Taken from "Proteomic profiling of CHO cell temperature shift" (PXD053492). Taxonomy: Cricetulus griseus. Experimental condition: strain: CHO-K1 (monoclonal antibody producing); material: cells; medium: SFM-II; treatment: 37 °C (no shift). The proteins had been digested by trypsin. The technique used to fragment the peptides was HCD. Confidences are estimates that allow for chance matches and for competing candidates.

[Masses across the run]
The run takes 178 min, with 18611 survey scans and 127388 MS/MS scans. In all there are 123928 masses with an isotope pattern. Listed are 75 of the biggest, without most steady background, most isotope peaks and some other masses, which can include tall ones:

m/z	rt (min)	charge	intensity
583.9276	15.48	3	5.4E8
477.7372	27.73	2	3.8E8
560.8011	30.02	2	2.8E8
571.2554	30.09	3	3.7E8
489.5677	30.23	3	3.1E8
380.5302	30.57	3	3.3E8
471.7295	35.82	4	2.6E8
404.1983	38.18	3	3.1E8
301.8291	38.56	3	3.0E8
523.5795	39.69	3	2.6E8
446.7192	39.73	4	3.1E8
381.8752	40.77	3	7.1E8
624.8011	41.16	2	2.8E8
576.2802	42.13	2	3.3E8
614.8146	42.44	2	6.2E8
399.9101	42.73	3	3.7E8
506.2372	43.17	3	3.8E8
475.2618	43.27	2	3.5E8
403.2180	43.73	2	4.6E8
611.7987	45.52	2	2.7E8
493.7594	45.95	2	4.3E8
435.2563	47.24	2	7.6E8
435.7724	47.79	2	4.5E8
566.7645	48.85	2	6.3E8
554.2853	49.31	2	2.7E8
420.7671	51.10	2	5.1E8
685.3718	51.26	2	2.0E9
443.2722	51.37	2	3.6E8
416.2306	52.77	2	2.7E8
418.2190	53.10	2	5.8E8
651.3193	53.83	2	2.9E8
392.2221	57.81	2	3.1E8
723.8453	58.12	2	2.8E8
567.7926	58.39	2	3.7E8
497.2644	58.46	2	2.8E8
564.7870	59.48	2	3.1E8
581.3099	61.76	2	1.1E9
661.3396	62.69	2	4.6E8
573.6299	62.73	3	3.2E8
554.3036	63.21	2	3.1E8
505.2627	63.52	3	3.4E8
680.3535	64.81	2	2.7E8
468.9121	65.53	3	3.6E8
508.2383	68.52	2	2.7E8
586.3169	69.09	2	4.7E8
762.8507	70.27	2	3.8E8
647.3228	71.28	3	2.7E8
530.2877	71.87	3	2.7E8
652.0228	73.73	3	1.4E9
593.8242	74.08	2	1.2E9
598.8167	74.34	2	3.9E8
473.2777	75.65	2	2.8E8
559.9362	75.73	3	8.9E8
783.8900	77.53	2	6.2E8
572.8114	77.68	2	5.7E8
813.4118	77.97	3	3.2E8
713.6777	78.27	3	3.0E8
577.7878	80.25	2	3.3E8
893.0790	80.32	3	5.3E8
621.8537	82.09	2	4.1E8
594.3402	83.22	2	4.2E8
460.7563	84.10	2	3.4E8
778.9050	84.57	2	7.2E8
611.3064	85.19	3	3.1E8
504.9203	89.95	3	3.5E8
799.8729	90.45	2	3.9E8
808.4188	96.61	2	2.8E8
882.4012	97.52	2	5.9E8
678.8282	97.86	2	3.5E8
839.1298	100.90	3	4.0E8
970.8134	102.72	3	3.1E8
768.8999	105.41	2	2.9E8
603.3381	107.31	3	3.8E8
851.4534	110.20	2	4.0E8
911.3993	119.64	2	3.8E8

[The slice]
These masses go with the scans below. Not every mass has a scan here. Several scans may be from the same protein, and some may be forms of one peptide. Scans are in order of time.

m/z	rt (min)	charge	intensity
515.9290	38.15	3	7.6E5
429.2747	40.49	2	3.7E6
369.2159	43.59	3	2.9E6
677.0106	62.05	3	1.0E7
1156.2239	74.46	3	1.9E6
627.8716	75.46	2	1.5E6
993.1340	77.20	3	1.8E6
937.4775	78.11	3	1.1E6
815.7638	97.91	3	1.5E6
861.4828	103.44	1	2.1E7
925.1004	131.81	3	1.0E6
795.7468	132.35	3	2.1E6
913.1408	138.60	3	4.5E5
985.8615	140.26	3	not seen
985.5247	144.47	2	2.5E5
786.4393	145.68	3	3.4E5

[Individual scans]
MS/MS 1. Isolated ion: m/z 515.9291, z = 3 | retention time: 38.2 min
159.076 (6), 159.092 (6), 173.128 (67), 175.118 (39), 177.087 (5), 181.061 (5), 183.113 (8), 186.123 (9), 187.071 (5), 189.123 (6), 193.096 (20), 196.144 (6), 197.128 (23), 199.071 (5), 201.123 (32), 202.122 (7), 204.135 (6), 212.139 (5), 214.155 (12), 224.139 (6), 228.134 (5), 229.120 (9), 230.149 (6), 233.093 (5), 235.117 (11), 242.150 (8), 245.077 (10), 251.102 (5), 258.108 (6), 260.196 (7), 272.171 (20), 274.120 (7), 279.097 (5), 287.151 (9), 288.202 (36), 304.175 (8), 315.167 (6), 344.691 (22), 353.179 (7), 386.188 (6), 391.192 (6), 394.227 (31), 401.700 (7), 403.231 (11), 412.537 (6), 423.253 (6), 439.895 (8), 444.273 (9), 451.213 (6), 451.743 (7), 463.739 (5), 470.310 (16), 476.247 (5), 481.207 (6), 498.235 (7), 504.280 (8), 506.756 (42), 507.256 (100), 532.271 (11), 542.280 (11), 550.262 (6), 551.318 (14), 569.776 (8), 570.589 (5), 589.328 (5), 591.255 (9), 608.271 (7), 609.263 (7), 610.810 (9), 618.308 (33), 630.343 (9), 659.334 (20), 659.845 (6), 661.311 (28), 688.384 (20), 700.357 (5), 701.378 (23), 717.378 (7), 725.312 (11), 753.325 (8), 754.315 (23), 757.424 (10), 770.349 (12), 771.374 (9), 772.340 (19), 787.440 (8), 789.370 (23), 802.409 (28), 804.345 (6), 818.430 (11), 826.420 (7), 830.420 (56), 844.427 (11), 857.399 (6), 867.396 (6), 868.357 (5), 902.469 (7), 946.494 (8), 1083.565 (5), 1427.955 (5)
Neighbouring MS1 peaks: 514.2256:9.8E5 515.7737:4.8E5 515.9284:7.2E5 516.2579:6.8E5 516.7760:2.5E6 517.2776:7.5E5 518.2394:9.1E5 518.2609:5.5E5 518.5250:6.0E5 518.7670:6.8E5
Explained peaks: y1 175.118, y3 391.192, y4 504.280, y7 818.430, y8 946.494, y9 1083.565, y9²⁺ 542.280, y10²⁺ 610.810, y11²⁺ 659.334, y11³⁺ 439.895, b2 229.120, b10-NH3²⁺ 569.776, a2 201.123
Putative peptide: LDPHHQSLNLSER (fairly high)
Likely also present: EDVHQYLK (2+), giving b2 245.077, y2 260.196, b4 481.207, y4 551.318, b5 609.263, y6 787.440, y7 902.469

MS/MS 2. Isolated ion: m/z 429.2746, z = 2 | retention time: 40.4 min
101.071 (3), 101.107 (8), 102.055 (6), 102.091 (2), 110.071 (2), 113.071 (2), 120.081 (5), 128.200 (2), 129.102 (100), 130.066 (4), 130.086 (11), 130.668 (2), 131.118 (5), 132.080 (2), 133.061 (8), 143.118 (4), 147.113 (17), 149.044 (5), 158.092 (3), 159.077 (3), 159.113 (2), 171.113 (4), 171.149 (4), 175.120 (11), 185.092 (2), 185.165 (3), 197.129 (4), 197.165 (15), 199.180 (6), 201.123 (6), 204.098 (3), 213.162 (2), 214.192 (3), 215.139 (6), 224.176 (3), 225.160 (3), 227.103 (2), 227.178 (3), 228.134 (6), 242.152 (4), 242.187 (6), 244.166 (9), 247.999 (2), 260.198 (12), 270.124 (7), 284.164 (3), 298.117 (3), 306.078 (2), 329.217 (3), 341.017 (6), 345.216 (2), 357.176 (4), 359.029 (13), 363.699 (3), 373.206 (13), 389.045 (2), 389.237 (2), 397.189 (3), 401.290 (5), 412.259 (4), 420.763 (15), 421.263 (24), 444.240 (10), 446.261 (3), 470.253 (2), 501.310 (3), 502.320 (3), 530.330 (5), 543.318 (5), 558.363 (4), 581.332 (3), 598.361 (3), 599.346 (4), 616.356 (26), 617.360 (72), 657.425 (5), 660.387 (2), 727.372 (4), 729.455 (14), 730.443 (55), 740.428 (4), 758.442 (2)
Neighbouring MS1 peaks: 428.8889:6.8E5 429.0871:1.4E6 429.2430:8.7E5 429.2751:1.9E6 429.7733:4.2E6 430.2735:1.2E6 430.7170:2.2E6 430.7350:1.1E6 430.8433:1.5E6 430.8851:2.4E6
Explained peaks: y1 147.113, y2 260.198, y3 389.237, y4 502.320, y5 616.356, y6 729.455, b2 242.187, b5 598.361, y1-H2O 129.102, y1-NH3 130.086, y5-NH3 599.346, b2-H2O 224.176, b2-NH3 225.160, b5-NH3 581.332, a1 101.107, a2 214.192, precursor-NH3²⁺ 420.763, int. NLE 357.176, imm. E 102.055
Putative peptide: KINLELK (high)

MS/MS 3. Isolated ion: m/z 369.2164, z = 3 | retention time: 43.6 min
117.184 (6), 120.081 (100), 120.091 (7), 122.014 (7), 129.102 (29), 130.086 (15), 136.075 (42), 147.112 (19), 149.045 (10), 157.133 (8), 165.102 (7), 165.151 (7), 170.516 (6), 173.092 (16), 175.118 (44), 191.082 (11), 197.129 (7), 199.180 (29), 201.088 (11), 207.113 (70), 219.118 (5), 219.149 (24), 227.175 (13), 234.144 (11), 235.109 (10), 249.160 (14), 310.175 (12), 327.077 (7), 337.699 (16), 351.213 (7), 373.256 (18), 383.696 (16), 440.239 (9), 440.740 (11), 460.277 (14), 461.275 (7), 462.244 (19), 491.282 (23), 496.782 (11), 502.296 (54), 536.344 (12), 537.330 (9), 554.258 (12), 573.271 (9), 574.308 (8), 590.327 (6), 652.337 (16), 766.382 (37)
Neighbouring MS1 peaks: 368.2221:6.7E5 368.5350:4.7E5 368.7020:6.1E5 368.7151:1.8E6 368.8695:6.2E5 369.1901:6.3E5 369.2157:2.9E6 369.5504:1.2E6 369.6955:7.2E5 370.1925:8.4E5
Explained peaks: y1 175.118, y5 652.337, y6 766.382, y6²⁺ 383.696, y7²⁺ 440.239, y8²⁺ 496.782, b2 227.175, a2 199.180, imm. Y 136.075
Putative peptide: ILINDAYKR (high)

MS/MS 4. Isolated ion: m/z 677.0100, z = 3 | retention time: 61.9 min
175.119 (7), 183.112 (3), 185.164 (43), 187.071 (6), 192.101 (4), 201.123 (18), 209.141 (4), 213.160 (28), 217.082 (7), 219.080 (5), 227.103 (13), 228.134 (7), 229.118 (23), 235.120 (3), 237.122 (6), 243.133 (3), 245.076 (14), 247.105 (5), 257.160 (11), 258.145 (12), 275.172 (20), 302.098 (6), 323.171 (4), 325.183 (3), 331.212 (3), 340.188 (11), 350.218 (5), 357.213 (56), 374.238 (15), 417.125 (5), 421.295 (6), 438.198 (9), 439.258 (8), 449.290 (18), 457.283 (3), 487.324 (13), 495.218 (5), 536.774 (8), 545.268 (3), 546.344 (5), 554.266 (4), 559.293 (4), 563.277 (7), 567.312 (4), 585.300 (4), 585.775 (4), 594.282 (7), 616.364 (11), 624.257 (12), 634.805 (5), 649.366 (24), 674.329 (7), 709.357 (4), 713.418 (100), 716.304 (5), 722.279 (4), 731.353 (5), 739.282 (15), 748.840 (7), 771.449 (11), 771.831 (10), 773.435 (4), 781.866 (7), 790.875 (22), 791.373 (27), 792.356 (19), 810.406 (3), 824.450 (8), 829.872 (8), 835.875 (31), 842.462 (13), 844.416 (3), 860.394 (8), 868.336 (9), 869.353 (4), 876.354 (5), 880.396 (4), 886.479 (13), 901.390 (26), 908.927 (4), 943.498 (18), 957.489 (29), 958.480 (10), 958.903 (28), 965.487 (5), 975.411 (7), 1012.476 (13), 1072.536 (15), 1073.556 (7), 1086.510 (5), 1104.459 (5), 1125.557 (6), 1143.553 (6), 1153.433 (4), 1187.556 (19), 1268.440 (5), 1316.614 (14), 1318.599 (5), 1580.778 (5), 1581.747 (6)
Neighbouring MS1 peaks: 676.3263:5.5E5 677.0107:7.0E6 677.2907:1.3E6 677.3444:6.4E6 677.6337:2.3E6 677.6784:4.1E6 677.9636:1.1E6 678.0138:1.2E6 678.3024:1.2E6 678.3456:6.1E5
Explained peaks: y2 275.172, y3 374.238, y4 487.324, y5 616.364, y6 713.418, y6²⁺ 357.213, y7 842.462, y8 957.489, y10 1143.553, y14²⁺ 790.875, y16²⁺ 908.927, y17²⁺ 965.487, b2 213.160, b4 449.290, b5 546.344, b7 771.449, b8 886.479, b9 943.498, b10 1072.536, b10²⁺ 536.774, b11 1187.556, b11²⁺ 594.282, b12 1316.614, y2-H2O 257.160, y2-NH3 258.145, y7-H2O 824.450, y10-H2O 1125.557, y10-H2O²⁺ 563.277, y14-H2O²⁺ 781.866, b11-NH3²⁺ 585.775, a2 185.164, a4 421.295, int. GE 187.071, int. ED-CO 217.082, int. EP 227.103, int. VQ 228.134, int. HP 235.120, int. EL 243.133, int. ED 245.076, int. DGE 302.098, int. PPQ 323.171, int. PEL 340.188, int. LVH 350.218, int. DGED 417.125, int. PPQD 438.198, int. PELV 439.258, int. PPQDG 495.218, int. PELVQ 567.312, y14²⁺ 13C 791.373
Putative peptide: VLVHPPQDGEDEPELVQK (high)

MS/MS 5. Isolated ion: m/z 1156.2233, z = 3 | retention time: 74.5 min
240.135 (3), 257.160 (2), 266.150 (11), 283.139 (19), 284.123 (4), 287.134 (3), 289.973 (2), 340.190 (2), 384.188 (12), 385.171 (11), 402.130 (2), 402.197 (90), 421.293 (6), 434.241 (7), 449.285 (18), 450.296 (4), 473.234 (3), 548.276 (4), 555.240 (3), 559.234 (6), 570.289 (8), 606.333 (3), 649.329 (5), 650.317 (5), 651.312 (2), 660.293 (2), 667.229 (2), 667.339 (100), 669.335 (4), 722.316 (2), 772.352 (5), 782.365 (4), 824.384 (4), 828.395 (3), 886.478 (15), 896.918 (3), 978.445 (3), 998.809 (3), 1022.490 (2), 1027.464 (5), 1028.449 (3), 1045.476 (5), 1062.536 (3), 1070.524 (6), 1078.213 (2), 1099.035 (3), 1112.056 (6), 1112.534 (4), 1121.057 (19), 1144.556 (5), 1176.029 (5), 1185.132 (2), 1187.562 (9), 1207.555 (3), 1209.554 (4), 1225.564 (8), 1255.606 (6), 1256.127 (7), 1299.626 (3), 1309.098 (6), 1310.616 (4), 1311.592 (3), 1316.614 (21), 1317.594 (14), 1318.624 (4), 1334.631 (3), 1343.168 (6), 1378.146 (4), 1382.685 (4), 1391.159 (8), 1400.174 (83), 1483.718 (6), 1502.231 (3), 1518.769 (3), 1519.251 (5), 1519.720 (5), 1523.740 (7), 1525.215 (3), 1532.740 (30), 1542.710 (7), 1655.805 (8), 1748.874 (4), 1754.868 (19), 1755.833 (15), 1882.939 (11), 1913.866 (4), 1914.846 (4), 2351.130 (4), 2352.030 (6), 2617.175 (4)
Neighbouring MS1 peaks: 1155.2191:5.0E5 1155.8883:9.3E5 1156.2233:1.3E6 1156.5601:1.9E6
Explained peaks: y4 402.197, y5 473.234, y6 570.289, y7 667.339, y8 782.365, y11 1027.464, y13 1225.564, b4 449.285, b8 886.478, b11 1187.562, b12 1316.614, b14 1542.710, b15 1655.805, b15²⁺ 828.395, b16 1754.868, b17 1882.939, b19²⁺ 1070.524, b20²⁺ 1121.057, b23²⁺ 1255.606, b26²⁺ 1400.174, b29²⁺ 1532.740, y3-H2O 287.134, y4-H2O 384.188, y4-NH3 385.171, y7-H2O 649.329, y7-NH3 650.317, y13-H2O 1207.555, b20-H2O²⁺ 1112.056, b20-NH3²⁺ 1112.534, b26-H2O²⁺ 1391.159, b29-H2O²⁺ 1523.740, a4 421.293, int. APA 240.135, int. QK 257.160, int. PPA 266.150, int. PAN 283.139, int. PPAPA 434.241, int. PTASSD 559.234
Putative peptide: VLVHPPQDGEDEPELVQKETPTASSDPPAPANT as its M+1 isotope (high)

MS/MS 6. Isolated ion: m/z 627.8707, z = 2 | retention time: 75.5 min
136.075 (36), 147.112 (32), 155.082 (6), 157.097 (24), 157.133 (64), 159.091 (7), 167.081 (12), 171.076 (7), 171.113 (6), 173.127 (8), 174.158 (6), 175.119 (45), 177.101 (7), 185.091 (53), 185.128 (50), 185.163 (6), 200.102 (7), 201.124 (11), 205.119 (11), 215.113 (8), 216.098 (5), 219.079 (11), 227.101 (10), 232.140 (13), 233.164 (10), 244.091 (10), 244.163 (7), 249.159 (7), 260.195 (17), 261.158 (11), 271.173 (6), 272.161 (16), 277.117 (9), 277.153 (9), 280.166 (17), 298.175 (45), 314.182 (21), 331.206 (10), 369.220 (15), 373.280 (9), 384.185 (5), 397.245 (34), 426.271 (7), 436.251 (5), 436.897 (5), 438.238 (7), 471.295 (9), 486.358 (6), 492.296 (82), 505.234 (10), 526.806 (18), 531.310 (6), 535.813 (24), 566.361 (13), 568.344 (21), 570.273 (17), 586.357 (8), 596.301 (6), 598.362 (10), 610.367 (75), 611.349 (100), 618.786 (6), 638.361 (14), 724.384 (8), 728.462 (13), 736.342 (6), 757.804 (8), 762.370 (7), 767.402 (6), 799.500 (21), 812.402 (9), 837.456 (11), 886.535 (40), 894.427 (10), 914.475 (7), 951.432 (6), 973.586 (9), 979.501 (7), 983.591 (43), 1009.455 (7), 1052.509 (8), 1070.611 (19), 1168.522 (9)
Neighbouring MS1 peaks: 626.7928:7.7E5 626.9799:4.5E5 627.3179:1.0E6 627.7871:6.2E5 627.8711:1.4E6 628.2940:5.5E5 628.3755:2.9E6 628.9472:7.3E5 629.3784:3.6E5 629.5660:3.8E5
Explained peaks: y1 147.112, y2 260.195, y3 373.280, y4 486.358, y8 973.586, y9 1070.611, y9²⁺ 535.813, b2 185.128, b5²⁺ 277.153, y9-H2O²⁺ 526.806, a2 157.133
Putative peptide: LAPDRESLLLK (low)

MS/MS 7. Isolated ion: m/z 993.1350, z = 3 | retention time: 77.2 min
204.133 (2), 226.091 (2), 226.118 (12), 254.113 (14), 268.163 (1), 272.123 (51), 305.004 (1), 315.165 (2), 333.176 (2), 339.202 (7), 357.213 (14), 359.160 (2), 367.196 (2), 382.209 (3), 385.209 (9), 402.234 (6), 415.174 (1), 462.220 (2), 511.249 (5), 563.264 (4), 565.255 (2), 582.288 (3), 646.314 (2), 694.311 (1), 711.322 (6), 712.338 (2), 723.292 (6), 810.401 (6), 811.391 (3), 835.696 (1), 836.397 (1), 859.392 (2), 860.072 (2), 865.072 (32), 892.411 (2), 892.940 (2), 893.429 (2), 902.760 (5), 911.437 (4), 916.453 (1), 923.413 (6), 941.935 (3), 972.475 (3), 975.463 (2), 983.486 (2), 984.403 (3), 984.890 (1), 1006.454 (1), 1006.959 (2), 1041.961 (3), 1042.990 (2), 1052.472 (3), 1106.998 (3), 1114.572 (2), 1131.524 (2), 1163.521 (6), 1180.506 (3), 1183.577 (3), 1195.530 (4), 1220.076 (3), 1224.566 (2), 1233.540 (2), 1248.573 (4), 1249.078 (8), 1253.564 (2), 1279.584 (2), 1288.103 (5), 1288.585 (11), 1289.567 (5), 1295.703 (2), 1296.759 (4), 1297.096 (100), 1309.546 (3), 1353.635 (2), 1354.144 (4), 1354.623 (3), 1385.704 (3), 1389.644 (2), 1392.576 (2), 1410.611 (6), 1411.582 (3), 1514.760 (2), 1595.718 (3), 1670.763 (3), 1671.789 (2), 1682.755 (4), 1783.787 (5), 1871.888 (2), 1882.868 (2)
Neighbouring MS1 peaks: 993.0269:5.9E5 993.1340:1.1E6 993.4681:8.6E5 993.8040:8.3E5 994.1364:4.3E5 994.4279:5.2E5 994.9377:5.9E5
Explained peaks: y2 204.133, y3 333.176, y4 462.220, y5 563.264, y6 723.292, y7 836.397, y8 923.413, y9 1052.472, y10 1180.506, y11 1309.546, y12 1410.611, y14 1595.718, y15 1682.755, y16 1783.787, y16²⁺ 892.411, y17 1882.868, y17²⁺ 941.935, y18²⁺ 1006.454, y19²⁺ 1041.961, y21²⁺ 1163.521, y22²⁺ 1220.076, y23²⁺ 1248.573, y24²⁺ 1297.096, y25²⁺ 1353.635, y25³⁺ 902.760, b3 272.123, b4 385.209, y3-H2O 315.165, y12-H2O 1392.576, y24-H2O²⁺ 1288.103, y24-NH3²⁺ 1288.585, b3-H2O 254.113, b4-H2O 367.196, a4 357.213, int. IPG 268.163, int. AIPG 339.202, int. PGLN 382.209, int. PGLNE 511.249, int. PGLNEA 582.288, y18²⁺ 13C 1006.959, y23²⁺ 13C 1249.078, y25²⁺ 13C 1354.144
Putative peptide: EAAIPGLNEAEVTSGKTEQESLC(cam)TEEGK (high)

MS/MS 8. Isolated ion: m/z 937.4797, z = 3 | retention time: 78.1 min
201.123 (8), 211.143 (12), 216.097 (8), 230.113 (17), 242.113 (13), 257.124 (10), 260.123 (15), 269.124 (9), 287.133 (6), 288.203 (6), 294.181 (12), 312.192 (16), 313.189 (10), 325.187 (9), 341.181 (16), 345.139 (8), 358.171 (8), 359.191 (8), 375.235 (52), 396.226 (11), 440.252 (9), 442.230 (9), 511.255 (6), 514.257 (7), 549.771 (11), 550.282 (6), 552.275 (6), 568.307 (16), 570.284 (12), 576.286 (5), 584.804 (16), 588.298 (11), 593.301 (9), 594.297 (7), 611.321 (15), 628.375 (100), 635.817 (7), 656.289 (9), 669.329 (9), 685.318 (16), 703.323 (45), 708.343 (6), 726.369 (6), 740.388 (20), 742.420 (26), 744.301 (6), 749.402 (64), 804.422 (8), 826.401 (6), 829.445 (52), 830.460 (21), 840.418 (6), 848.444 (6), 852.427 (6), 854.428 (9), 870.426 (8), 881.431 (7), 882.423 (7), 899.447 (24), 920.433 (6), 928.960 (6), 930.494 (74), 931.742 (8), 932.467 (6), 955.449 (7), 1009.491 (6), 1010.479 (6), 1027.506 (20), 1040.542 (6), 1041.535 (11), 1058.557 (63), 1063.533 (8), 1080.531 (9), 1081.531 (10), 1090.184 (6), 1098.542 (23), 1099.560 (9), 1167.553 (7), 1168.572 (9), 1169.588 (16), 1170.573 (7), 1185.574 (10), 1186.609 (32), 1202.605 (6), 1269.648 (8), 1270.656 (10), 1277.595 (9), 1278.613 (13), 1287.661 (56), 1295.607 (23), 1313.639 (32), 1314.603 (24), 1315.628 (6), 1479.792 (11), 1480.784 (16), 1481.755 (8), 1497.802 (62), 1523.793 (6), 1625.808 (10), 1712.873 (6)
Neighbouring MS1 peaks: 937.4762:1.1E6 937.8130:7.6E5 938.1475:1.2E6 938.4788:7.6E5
Explained peaks: y2 288.203, y3 375.235, y6 628.375, y7 742.420, y8 829.445, y9 930.494, y10 1058.557, y11 1186.609, y12 1287.661, y14 1497.802, y14²⁺ 749.402, y16 1712.873, b3 260.123, b4 359.191, b6 588.298, b7 703.323, b9 899.447, b10 1027.506, b11 1098.542, b12 1185.574, b13 1313.639, y10-H2O 1040.542, y10-NH3 1041.535, y11-NH3 1169.588, y11-H2O²⁺ 584.804, y12-H2O 1269.648, y12-NH3²⁺ 635.817, y14-H2O 1479.792, y14-NH3 1480.784, y15-H2O²⁺ 804.422, y16-NH3²⁺ 848.444, b3-H2O 242.113, b4-H2O 341.181, b5-H2O 442.230, b6-H2O 570.284, b7-H2O 685.318, b9-H2O 881.431, b9-NH3 882.423, b10-H2O 1009.491, b10-NH3 1010.479, b11-H2O 1080.531, b12-H2O 1167.553, b13-H2O 1295.607, int. TV 201.123, int. PL 211.143, int. SQ 216.097, int. TQ 230.113, int. QQ 257.124, int. NPG 269.124, int. QAS 287.133, int. PLT-H2O 294.181, int. PLT 312.192, int. PVQ 325.187, int. TQD 345.139, int. TQQ 358.171, int. PVQA 396.226, int. QPLT 440.252, int. PLTQQ 568.307, b11-H2O 13C 1081.531, y12-H2O 13C 1270.656
Putative peptide: TGTVTQDPVQASQPLTQQTSNPGVSLR (high)

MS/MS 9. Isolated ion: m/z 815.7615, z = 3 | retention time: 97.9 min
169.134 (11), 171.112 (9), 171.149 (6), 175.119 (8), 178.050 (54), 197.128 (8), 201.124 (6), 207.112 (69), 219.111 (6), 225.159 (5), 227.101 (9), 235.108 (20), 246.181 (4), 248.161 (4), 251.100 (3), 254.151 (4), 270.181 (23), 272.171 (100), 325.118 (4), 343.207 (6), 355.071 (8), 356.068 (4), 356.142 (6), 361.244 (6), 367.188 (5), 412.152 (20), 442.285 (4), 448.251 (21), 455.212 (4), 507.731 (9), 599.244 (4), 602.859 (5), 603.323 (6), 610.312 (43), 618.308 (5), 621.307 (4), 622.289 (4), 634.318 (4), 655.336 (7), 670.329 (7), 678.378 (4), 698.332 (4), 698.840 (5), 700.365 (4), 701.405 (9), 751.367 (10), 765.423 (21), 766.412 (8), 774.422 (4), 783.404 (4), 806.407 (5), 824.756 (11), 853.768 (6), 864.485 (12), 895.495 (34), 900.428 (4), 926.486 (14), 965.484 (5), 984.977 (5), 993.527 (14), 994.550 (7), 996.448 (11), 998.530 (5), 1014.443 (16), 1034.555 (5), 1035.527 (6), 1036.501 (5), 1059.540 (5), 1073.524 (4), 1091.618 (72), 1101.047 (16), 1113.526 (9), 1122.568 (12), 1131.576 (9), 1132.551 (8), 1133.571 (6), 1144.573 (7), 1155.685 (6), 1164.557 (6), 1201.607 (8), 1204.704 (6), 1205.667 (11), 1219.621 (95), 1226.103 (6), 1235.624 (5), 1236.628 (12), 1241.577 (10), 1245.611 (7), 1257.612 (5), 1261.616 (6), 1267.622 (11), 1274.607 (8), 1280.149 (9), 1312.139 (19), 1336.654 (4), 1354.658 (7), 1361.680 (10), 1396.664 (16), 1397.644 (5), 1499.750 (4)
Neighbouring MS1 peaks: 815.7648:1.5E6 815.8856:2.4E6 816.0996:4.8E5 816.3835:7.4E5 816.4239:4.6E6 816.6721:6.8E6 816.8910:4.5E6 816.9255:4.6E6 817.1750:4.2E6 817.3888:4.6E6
Explained peaks: y1 175.119, y3 343.207, y4 442.285, y8 895.495, y8²⁺ 448.251, y9 994.550, y10 1091.618, y11 1204.704, y11²⁺ 602.859, b10 1014.443, b10²⁺ 507.731, b11 1113.526, b12 1241.577, b12²⁺ 621.307, b13 1354.658, y14-NH3²⁺ 765.423, b8-NH3 751.367, b10-H2O 996.448, b13-H2O 1336.654, int. PSPAMD 599.244
Putative peptide: EASKPSPAMDVQLPVPNLEVPAR (fairly high)

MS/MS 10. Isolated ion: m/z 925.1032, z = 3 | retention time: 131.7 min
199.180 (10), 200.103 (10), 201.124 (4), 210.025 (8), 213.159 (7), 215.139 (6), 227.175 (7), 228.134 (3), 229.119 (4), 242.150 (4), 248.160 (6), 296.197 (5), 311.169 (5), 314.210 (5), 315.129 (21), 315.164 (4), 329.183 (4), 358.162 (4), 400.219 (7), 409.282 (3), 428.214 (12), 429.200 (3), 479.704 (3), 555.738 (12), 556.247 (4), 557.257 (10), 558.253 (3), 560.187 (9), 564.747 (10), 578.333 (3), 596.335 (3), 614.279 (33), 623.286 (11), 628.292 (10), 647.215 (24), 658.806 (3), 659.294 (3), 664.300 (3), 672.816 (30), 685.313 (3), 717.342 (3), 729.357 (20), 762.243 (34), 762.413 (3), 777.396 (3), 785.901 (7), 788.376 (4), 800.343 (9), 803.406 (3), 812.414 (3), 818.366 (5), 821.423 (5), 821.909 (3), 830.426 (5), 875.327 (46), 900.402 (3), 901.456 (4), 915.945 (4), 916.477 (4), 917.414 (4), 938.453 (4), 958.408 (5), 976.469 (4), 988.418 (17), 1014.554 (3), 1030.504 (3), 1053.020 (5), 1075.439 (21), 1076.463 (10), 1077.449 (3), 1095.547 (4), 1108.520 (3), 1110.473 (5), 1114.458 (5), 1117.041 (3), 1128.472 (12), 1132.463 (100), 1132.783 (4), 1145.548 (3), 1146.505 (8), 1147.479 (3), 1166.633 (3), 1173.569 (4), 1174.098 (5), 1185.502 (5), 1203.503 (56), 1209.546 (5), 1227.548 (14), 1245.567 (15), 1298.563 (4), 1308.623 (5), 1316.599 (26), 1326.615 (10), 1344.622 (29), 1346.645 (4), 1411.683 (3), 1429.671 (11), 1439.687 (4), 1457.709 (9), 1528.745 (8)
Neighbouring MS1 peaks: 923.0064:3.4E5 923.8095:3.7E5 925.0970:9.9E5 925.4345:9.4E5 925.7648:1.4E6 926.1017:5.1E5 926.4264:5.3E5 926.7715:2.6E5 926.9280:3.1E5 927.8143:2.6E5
Explained peaks: no ion series assigned
Putative peptide: not identified

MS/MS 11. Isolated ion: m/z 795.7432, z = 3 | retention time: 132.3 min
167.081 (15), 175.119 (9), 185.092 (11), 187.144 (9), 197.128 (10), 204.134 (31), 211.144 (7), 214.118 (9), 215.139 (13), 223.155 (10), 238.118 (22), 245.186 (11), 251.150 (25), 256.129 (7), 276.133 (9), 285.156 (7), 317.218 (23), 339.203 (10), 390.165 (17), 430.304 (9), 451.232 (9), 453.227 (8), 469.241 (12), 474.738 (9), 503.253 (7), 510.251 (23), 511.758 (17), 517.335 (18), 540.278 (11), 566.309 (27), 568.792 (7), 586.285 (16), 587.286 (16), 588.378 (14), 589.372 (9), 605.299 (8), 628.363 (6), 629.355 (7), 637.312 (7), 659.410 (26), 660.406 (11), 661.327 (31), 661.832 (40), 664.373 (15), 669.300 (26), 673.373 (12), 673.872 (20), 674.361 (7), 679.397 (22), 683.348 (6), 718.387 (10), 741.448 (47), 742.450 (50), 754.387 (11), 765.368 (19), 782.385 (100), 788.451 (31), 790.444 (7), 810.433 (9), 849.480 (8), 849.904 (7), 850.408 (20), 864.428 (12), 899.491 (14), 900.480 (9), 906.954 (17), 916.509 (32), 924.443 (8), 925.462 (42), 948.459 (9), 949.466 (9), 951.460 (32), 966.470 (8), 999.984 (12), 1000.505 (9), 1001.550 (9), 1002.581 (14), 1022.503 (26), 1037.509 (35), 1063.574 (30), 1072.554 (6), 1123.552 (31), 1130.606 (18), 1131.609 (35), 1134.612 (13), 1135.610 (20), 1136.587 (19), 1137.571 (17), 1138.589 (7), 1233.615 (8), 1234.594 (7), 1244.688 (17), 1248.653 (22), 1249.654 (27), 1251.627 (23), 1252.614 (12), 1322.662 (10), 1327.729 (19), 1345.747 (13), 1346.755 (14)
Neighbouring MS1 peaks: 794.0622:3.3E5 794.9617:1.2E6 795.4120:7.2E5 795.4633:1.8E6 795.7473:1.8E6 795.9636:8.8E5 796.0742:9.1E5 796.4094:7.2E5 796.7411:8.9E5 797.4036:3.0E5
Explained peaks: y2 204.134, y3 317.218, y4 430.304, y5 517.335, y6 588.378, y7 659.410, y8 788.451, y9 916.509, y10 1063.574, y11 1134.612, y12 1248.653, y13²⁺ 674.361, b2 251.150, b6 669.300, b7 782.385, b9 966.470, b10 1037.509, b11 1136.587, b11²⁺ 568.792, b13²⁺ 661.327, y9-NH3 899.491, b7-CH4SO 718.387, b9-H2O 948.459, b9-H2O²⁺ 474.738, b10-H2O²⁺ 510.251, b18-H2O²⁺ 925.462, a2 223.155, a7 754.387, int. PSA-H2O 238.118, int. PSA 256.129, int. AVN 285.156, int. PSAVN 469.241, int. PSAVNA 540.278, b13²⁺ 13C 661.832, b9-H2O 13C 949.466, y11 13C 1135.610, y12 13C 1249.654
Putative peptide: HLVM(ox)GDIPSAVNAFQEAASLLGK as its M+1 isotope (medium); else HLVM(ox)GDIPSAVN(deam)AFQEAASLLGK (very low)
The extra dalton could be deamidation or an isotope peak.

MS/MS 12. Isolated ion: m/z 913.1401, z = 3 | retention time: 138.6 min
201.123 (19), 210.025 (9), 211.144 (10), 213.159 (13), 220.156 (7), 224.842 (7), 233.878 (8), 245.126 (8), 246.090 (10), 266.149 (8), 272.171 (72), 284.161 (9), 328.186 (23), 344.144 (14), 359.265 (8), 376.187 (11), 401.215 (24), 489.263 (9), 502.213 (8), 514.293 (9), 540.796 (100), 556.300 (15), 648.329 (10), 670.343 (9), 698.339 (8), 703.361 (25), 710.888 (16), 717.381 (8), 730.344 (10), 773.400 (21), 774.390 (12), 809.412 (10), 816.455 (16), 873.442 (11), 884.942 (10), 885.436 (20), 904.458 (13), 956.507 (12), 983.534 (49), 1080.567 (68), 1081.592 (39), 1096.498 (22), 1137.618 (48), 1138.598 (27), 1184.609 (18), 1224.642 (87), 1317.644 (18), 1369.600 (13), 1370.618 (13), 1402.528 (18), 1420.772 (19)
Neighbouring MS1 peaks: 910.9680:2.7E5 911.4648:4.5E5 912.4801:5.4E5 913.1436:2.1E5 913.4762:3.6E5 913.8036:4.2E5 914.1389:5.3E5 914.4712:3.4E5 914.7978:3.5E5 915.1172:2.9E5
Explained peaks: y2 272.171, y3 401.215, y4 514.293, y6 773.400, y8 983.534, y9 1080.567, y9²⁺ 540.796, y10 1137.618, y11 1224.642, y13 1420.772, y13²⁺ 710.888, b2 213.159, b3 328.186, b5 556.300, b6 703.361, b7 816.455, b12 1317.644, y16-H2O²⁺ 873.442, b9-H2O 956.507, b11-H2O 1184.609, int. PL 211.144, int. PVS-H2O 266.149, int. PVS 284.161, int. DLD 344.144, int. LDF 376.187
Putative peptide: LVDLDFLGTLDDPVSGPPLC(cam)VLEPR (high)

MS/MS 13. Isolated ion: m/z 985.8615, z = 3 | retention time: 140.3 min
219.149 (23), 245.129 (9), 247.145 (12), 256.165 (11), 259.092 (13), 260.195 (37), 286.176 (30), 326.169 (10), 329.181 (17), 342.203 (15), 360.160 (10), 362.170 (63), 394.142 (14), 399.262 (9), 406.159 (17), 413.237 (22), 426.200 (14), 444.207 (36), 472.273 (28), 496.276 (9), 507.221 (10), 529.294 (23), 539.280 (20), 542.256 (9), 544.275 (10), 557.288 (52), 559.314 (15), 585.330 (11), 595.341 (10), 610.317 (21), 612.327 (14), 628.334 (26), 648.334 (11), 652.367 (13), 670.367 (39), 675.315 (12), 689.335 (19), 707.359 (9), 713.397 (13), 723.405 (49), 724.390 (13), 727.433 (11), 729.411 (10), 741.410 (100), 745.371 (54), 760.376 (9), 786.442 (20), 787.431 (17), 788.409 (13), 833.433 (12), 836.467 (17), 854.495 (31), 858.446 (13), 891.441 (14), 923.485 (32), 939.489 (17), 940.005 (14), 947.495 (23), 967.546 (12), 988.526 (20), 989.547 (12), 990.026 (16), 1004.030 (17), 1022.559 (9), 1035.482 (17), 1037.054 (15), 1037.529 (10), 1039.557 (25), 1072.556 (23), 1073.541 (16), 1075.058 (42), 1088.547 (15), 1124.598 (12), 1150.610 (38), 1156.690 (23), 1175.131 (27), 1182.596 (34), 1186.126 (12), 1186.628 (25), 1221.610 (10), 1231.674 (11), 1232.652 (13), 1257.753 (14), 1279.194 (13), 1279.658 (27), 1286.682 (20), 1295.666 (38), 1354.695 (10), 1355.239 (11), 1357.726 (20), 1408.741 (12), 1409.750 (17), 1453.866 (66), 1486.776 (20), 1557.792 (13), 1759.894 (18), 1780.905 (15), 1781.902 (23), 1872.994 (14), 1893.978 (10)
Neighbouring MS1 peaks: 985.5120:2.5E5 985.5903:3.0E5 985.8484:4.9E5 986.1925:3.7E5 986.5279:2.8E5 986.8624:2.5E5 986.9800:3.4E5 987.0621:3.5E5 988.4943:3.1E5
Explained peaks: no ion series assigned
Putative peptide: no confident match
Seems to contain ions of: VFDMLTVAALIDEQILC(cam)VHGGLSPDIK (3+), giving b2 247.145, y2 260.195, b3 362.170, y4 472.273, y7 729.411, y10 1022.559, y11 1182.596, y17 1893.978

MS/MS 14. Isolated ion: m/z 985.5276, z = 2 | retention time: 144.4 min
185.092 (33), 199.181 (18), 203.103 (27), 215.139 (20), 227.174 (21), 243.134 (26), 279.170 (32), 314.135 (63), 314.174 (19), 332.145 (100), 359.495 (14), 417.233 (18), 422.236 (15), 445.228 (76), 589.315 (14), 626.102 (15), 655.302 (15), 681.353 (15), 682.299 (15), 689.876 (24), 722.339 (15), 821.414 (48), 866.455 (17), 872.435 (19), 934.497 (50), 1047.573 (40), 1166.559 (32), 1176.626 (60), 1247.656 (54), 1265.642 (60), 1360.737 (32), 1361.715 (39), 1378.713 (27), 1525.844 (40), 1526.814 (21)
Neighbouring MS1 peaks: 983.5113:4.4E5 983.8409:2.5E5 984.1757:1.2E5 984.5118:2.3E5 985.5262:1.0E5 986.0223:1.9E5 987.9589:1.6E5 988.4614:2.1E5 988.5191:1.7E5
Explained peaks: no ion series assigned
Putative peptide: no peptide assigned

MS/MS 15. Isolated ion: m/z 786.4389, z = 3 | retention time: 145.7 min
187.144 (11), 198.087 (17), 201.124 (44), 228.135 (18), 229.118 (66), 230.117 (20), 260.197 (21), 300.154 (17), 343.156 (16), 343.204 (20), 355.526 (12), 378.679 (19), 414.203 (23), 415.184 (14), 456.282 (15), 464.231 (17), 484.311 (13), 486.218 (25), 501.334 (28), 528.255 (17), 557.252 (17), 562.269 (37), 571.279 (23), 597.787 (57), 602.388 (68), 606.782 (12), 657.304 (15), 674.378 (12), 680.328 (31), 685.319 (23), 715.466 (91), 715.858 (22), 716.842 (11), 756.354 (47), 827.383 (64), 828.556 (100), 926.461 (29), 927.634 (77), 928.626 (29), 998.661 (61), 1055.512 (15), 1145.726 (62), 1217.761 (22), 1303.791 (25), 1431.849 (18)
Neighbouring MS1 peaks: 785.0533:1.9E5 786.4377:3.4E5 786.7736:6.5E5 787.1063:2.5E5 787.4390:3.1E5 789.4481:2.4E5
Explained peaks: y2 260.197, y3²⁺ 187.144, y4 501.334, y5 602.388, y6 715.466, y7 828.556, y8 927.634, y9 998.661, y10 1145.726, y12 1303.791, y13 1431.849, b2 229.118, b3 300.154, b4 415.184, b5 486.218, b6 557.252, b7 685.319, b8 756.354, b9 827.383, b10 926.461, y4-NH3 484.311, a2 201.124, int. VQ 228.135, int. LLTQ 456.282
Putative peptide: VEADAAQAAVQSAFAVLLTQLIK (high)

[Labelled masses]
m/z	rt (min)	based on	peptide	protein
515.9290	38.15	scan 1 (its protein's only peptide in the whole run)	LDPHHQSLNLSER	Senp7 (rests on one peptide)
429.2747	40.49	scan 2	KINLELK	Anp32e
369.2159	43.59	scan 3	ILINDAYKR	Afg3l2
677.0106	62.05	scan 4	VLVHPPQDGEDEPELVQK	Clpp
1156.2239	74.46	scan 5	VLVHPPQDGEDEPELVQKETPTASSDPPAPANT as its M+1 isotope	Clpp
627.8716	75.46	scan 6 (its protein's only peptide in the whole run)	LAPDRESLLLK (uncertain)	Rho GTPase-activating protein 5 (A0A061I3B2), if the peptide is right (rests on one peptide)
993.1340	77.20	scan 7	EAAIPGLNEAEVTSGKTEQESLC(cam)TEEGK	Nasp
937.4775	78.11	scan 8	TGTVTQDPVQASQPLTQQTSNPGVSLR	Katnb1
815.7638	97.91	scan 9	EASKPSPAMDVQLPVPNLEVPAR	Katnb1
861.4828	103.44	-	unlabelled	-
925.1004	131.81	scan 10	unlabelled	-
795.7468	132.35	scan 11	HLVM(ox)GDIPSAVNAFQEAASLLGK as its M+1 isotope (uncertain)	Nasp
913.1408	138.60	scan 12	LVDLDFLGTLDDPVSGPPLC(cam)VLEPR	Tacc3
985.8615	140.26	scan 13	unlabelled	-
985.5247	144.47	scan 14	unlabelled	-
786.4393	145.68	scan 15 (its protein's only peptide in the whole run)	VEADAAQAAVQSAFAVLLTQLIK	Cyclin dependent kinase 13 (A0A8C2MQN1) (rests on one peptide)

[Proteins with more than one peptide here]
- Scans 4 and 5: 2 peptides of ATP-dependent Clp protease proteolytic subunit (Clpp, G3HCK3). These scans cover residues 240-272 of its 272 residues.
- Scans 7 and 11: 2 peptides of Nuclear autoantigenic sperm protein (Nasp, A0A9J7GQ45). These scans cover residues 37-59 and 197-224 of its 761 residues.
- Scans 8 and 9: 2 peptides of Katanin p80 WD40 repeat-containing subunit B1 (Katnb1, A0A8C2LKX1). These scans cover residues 308-334 and 416-438 of its 655 residues.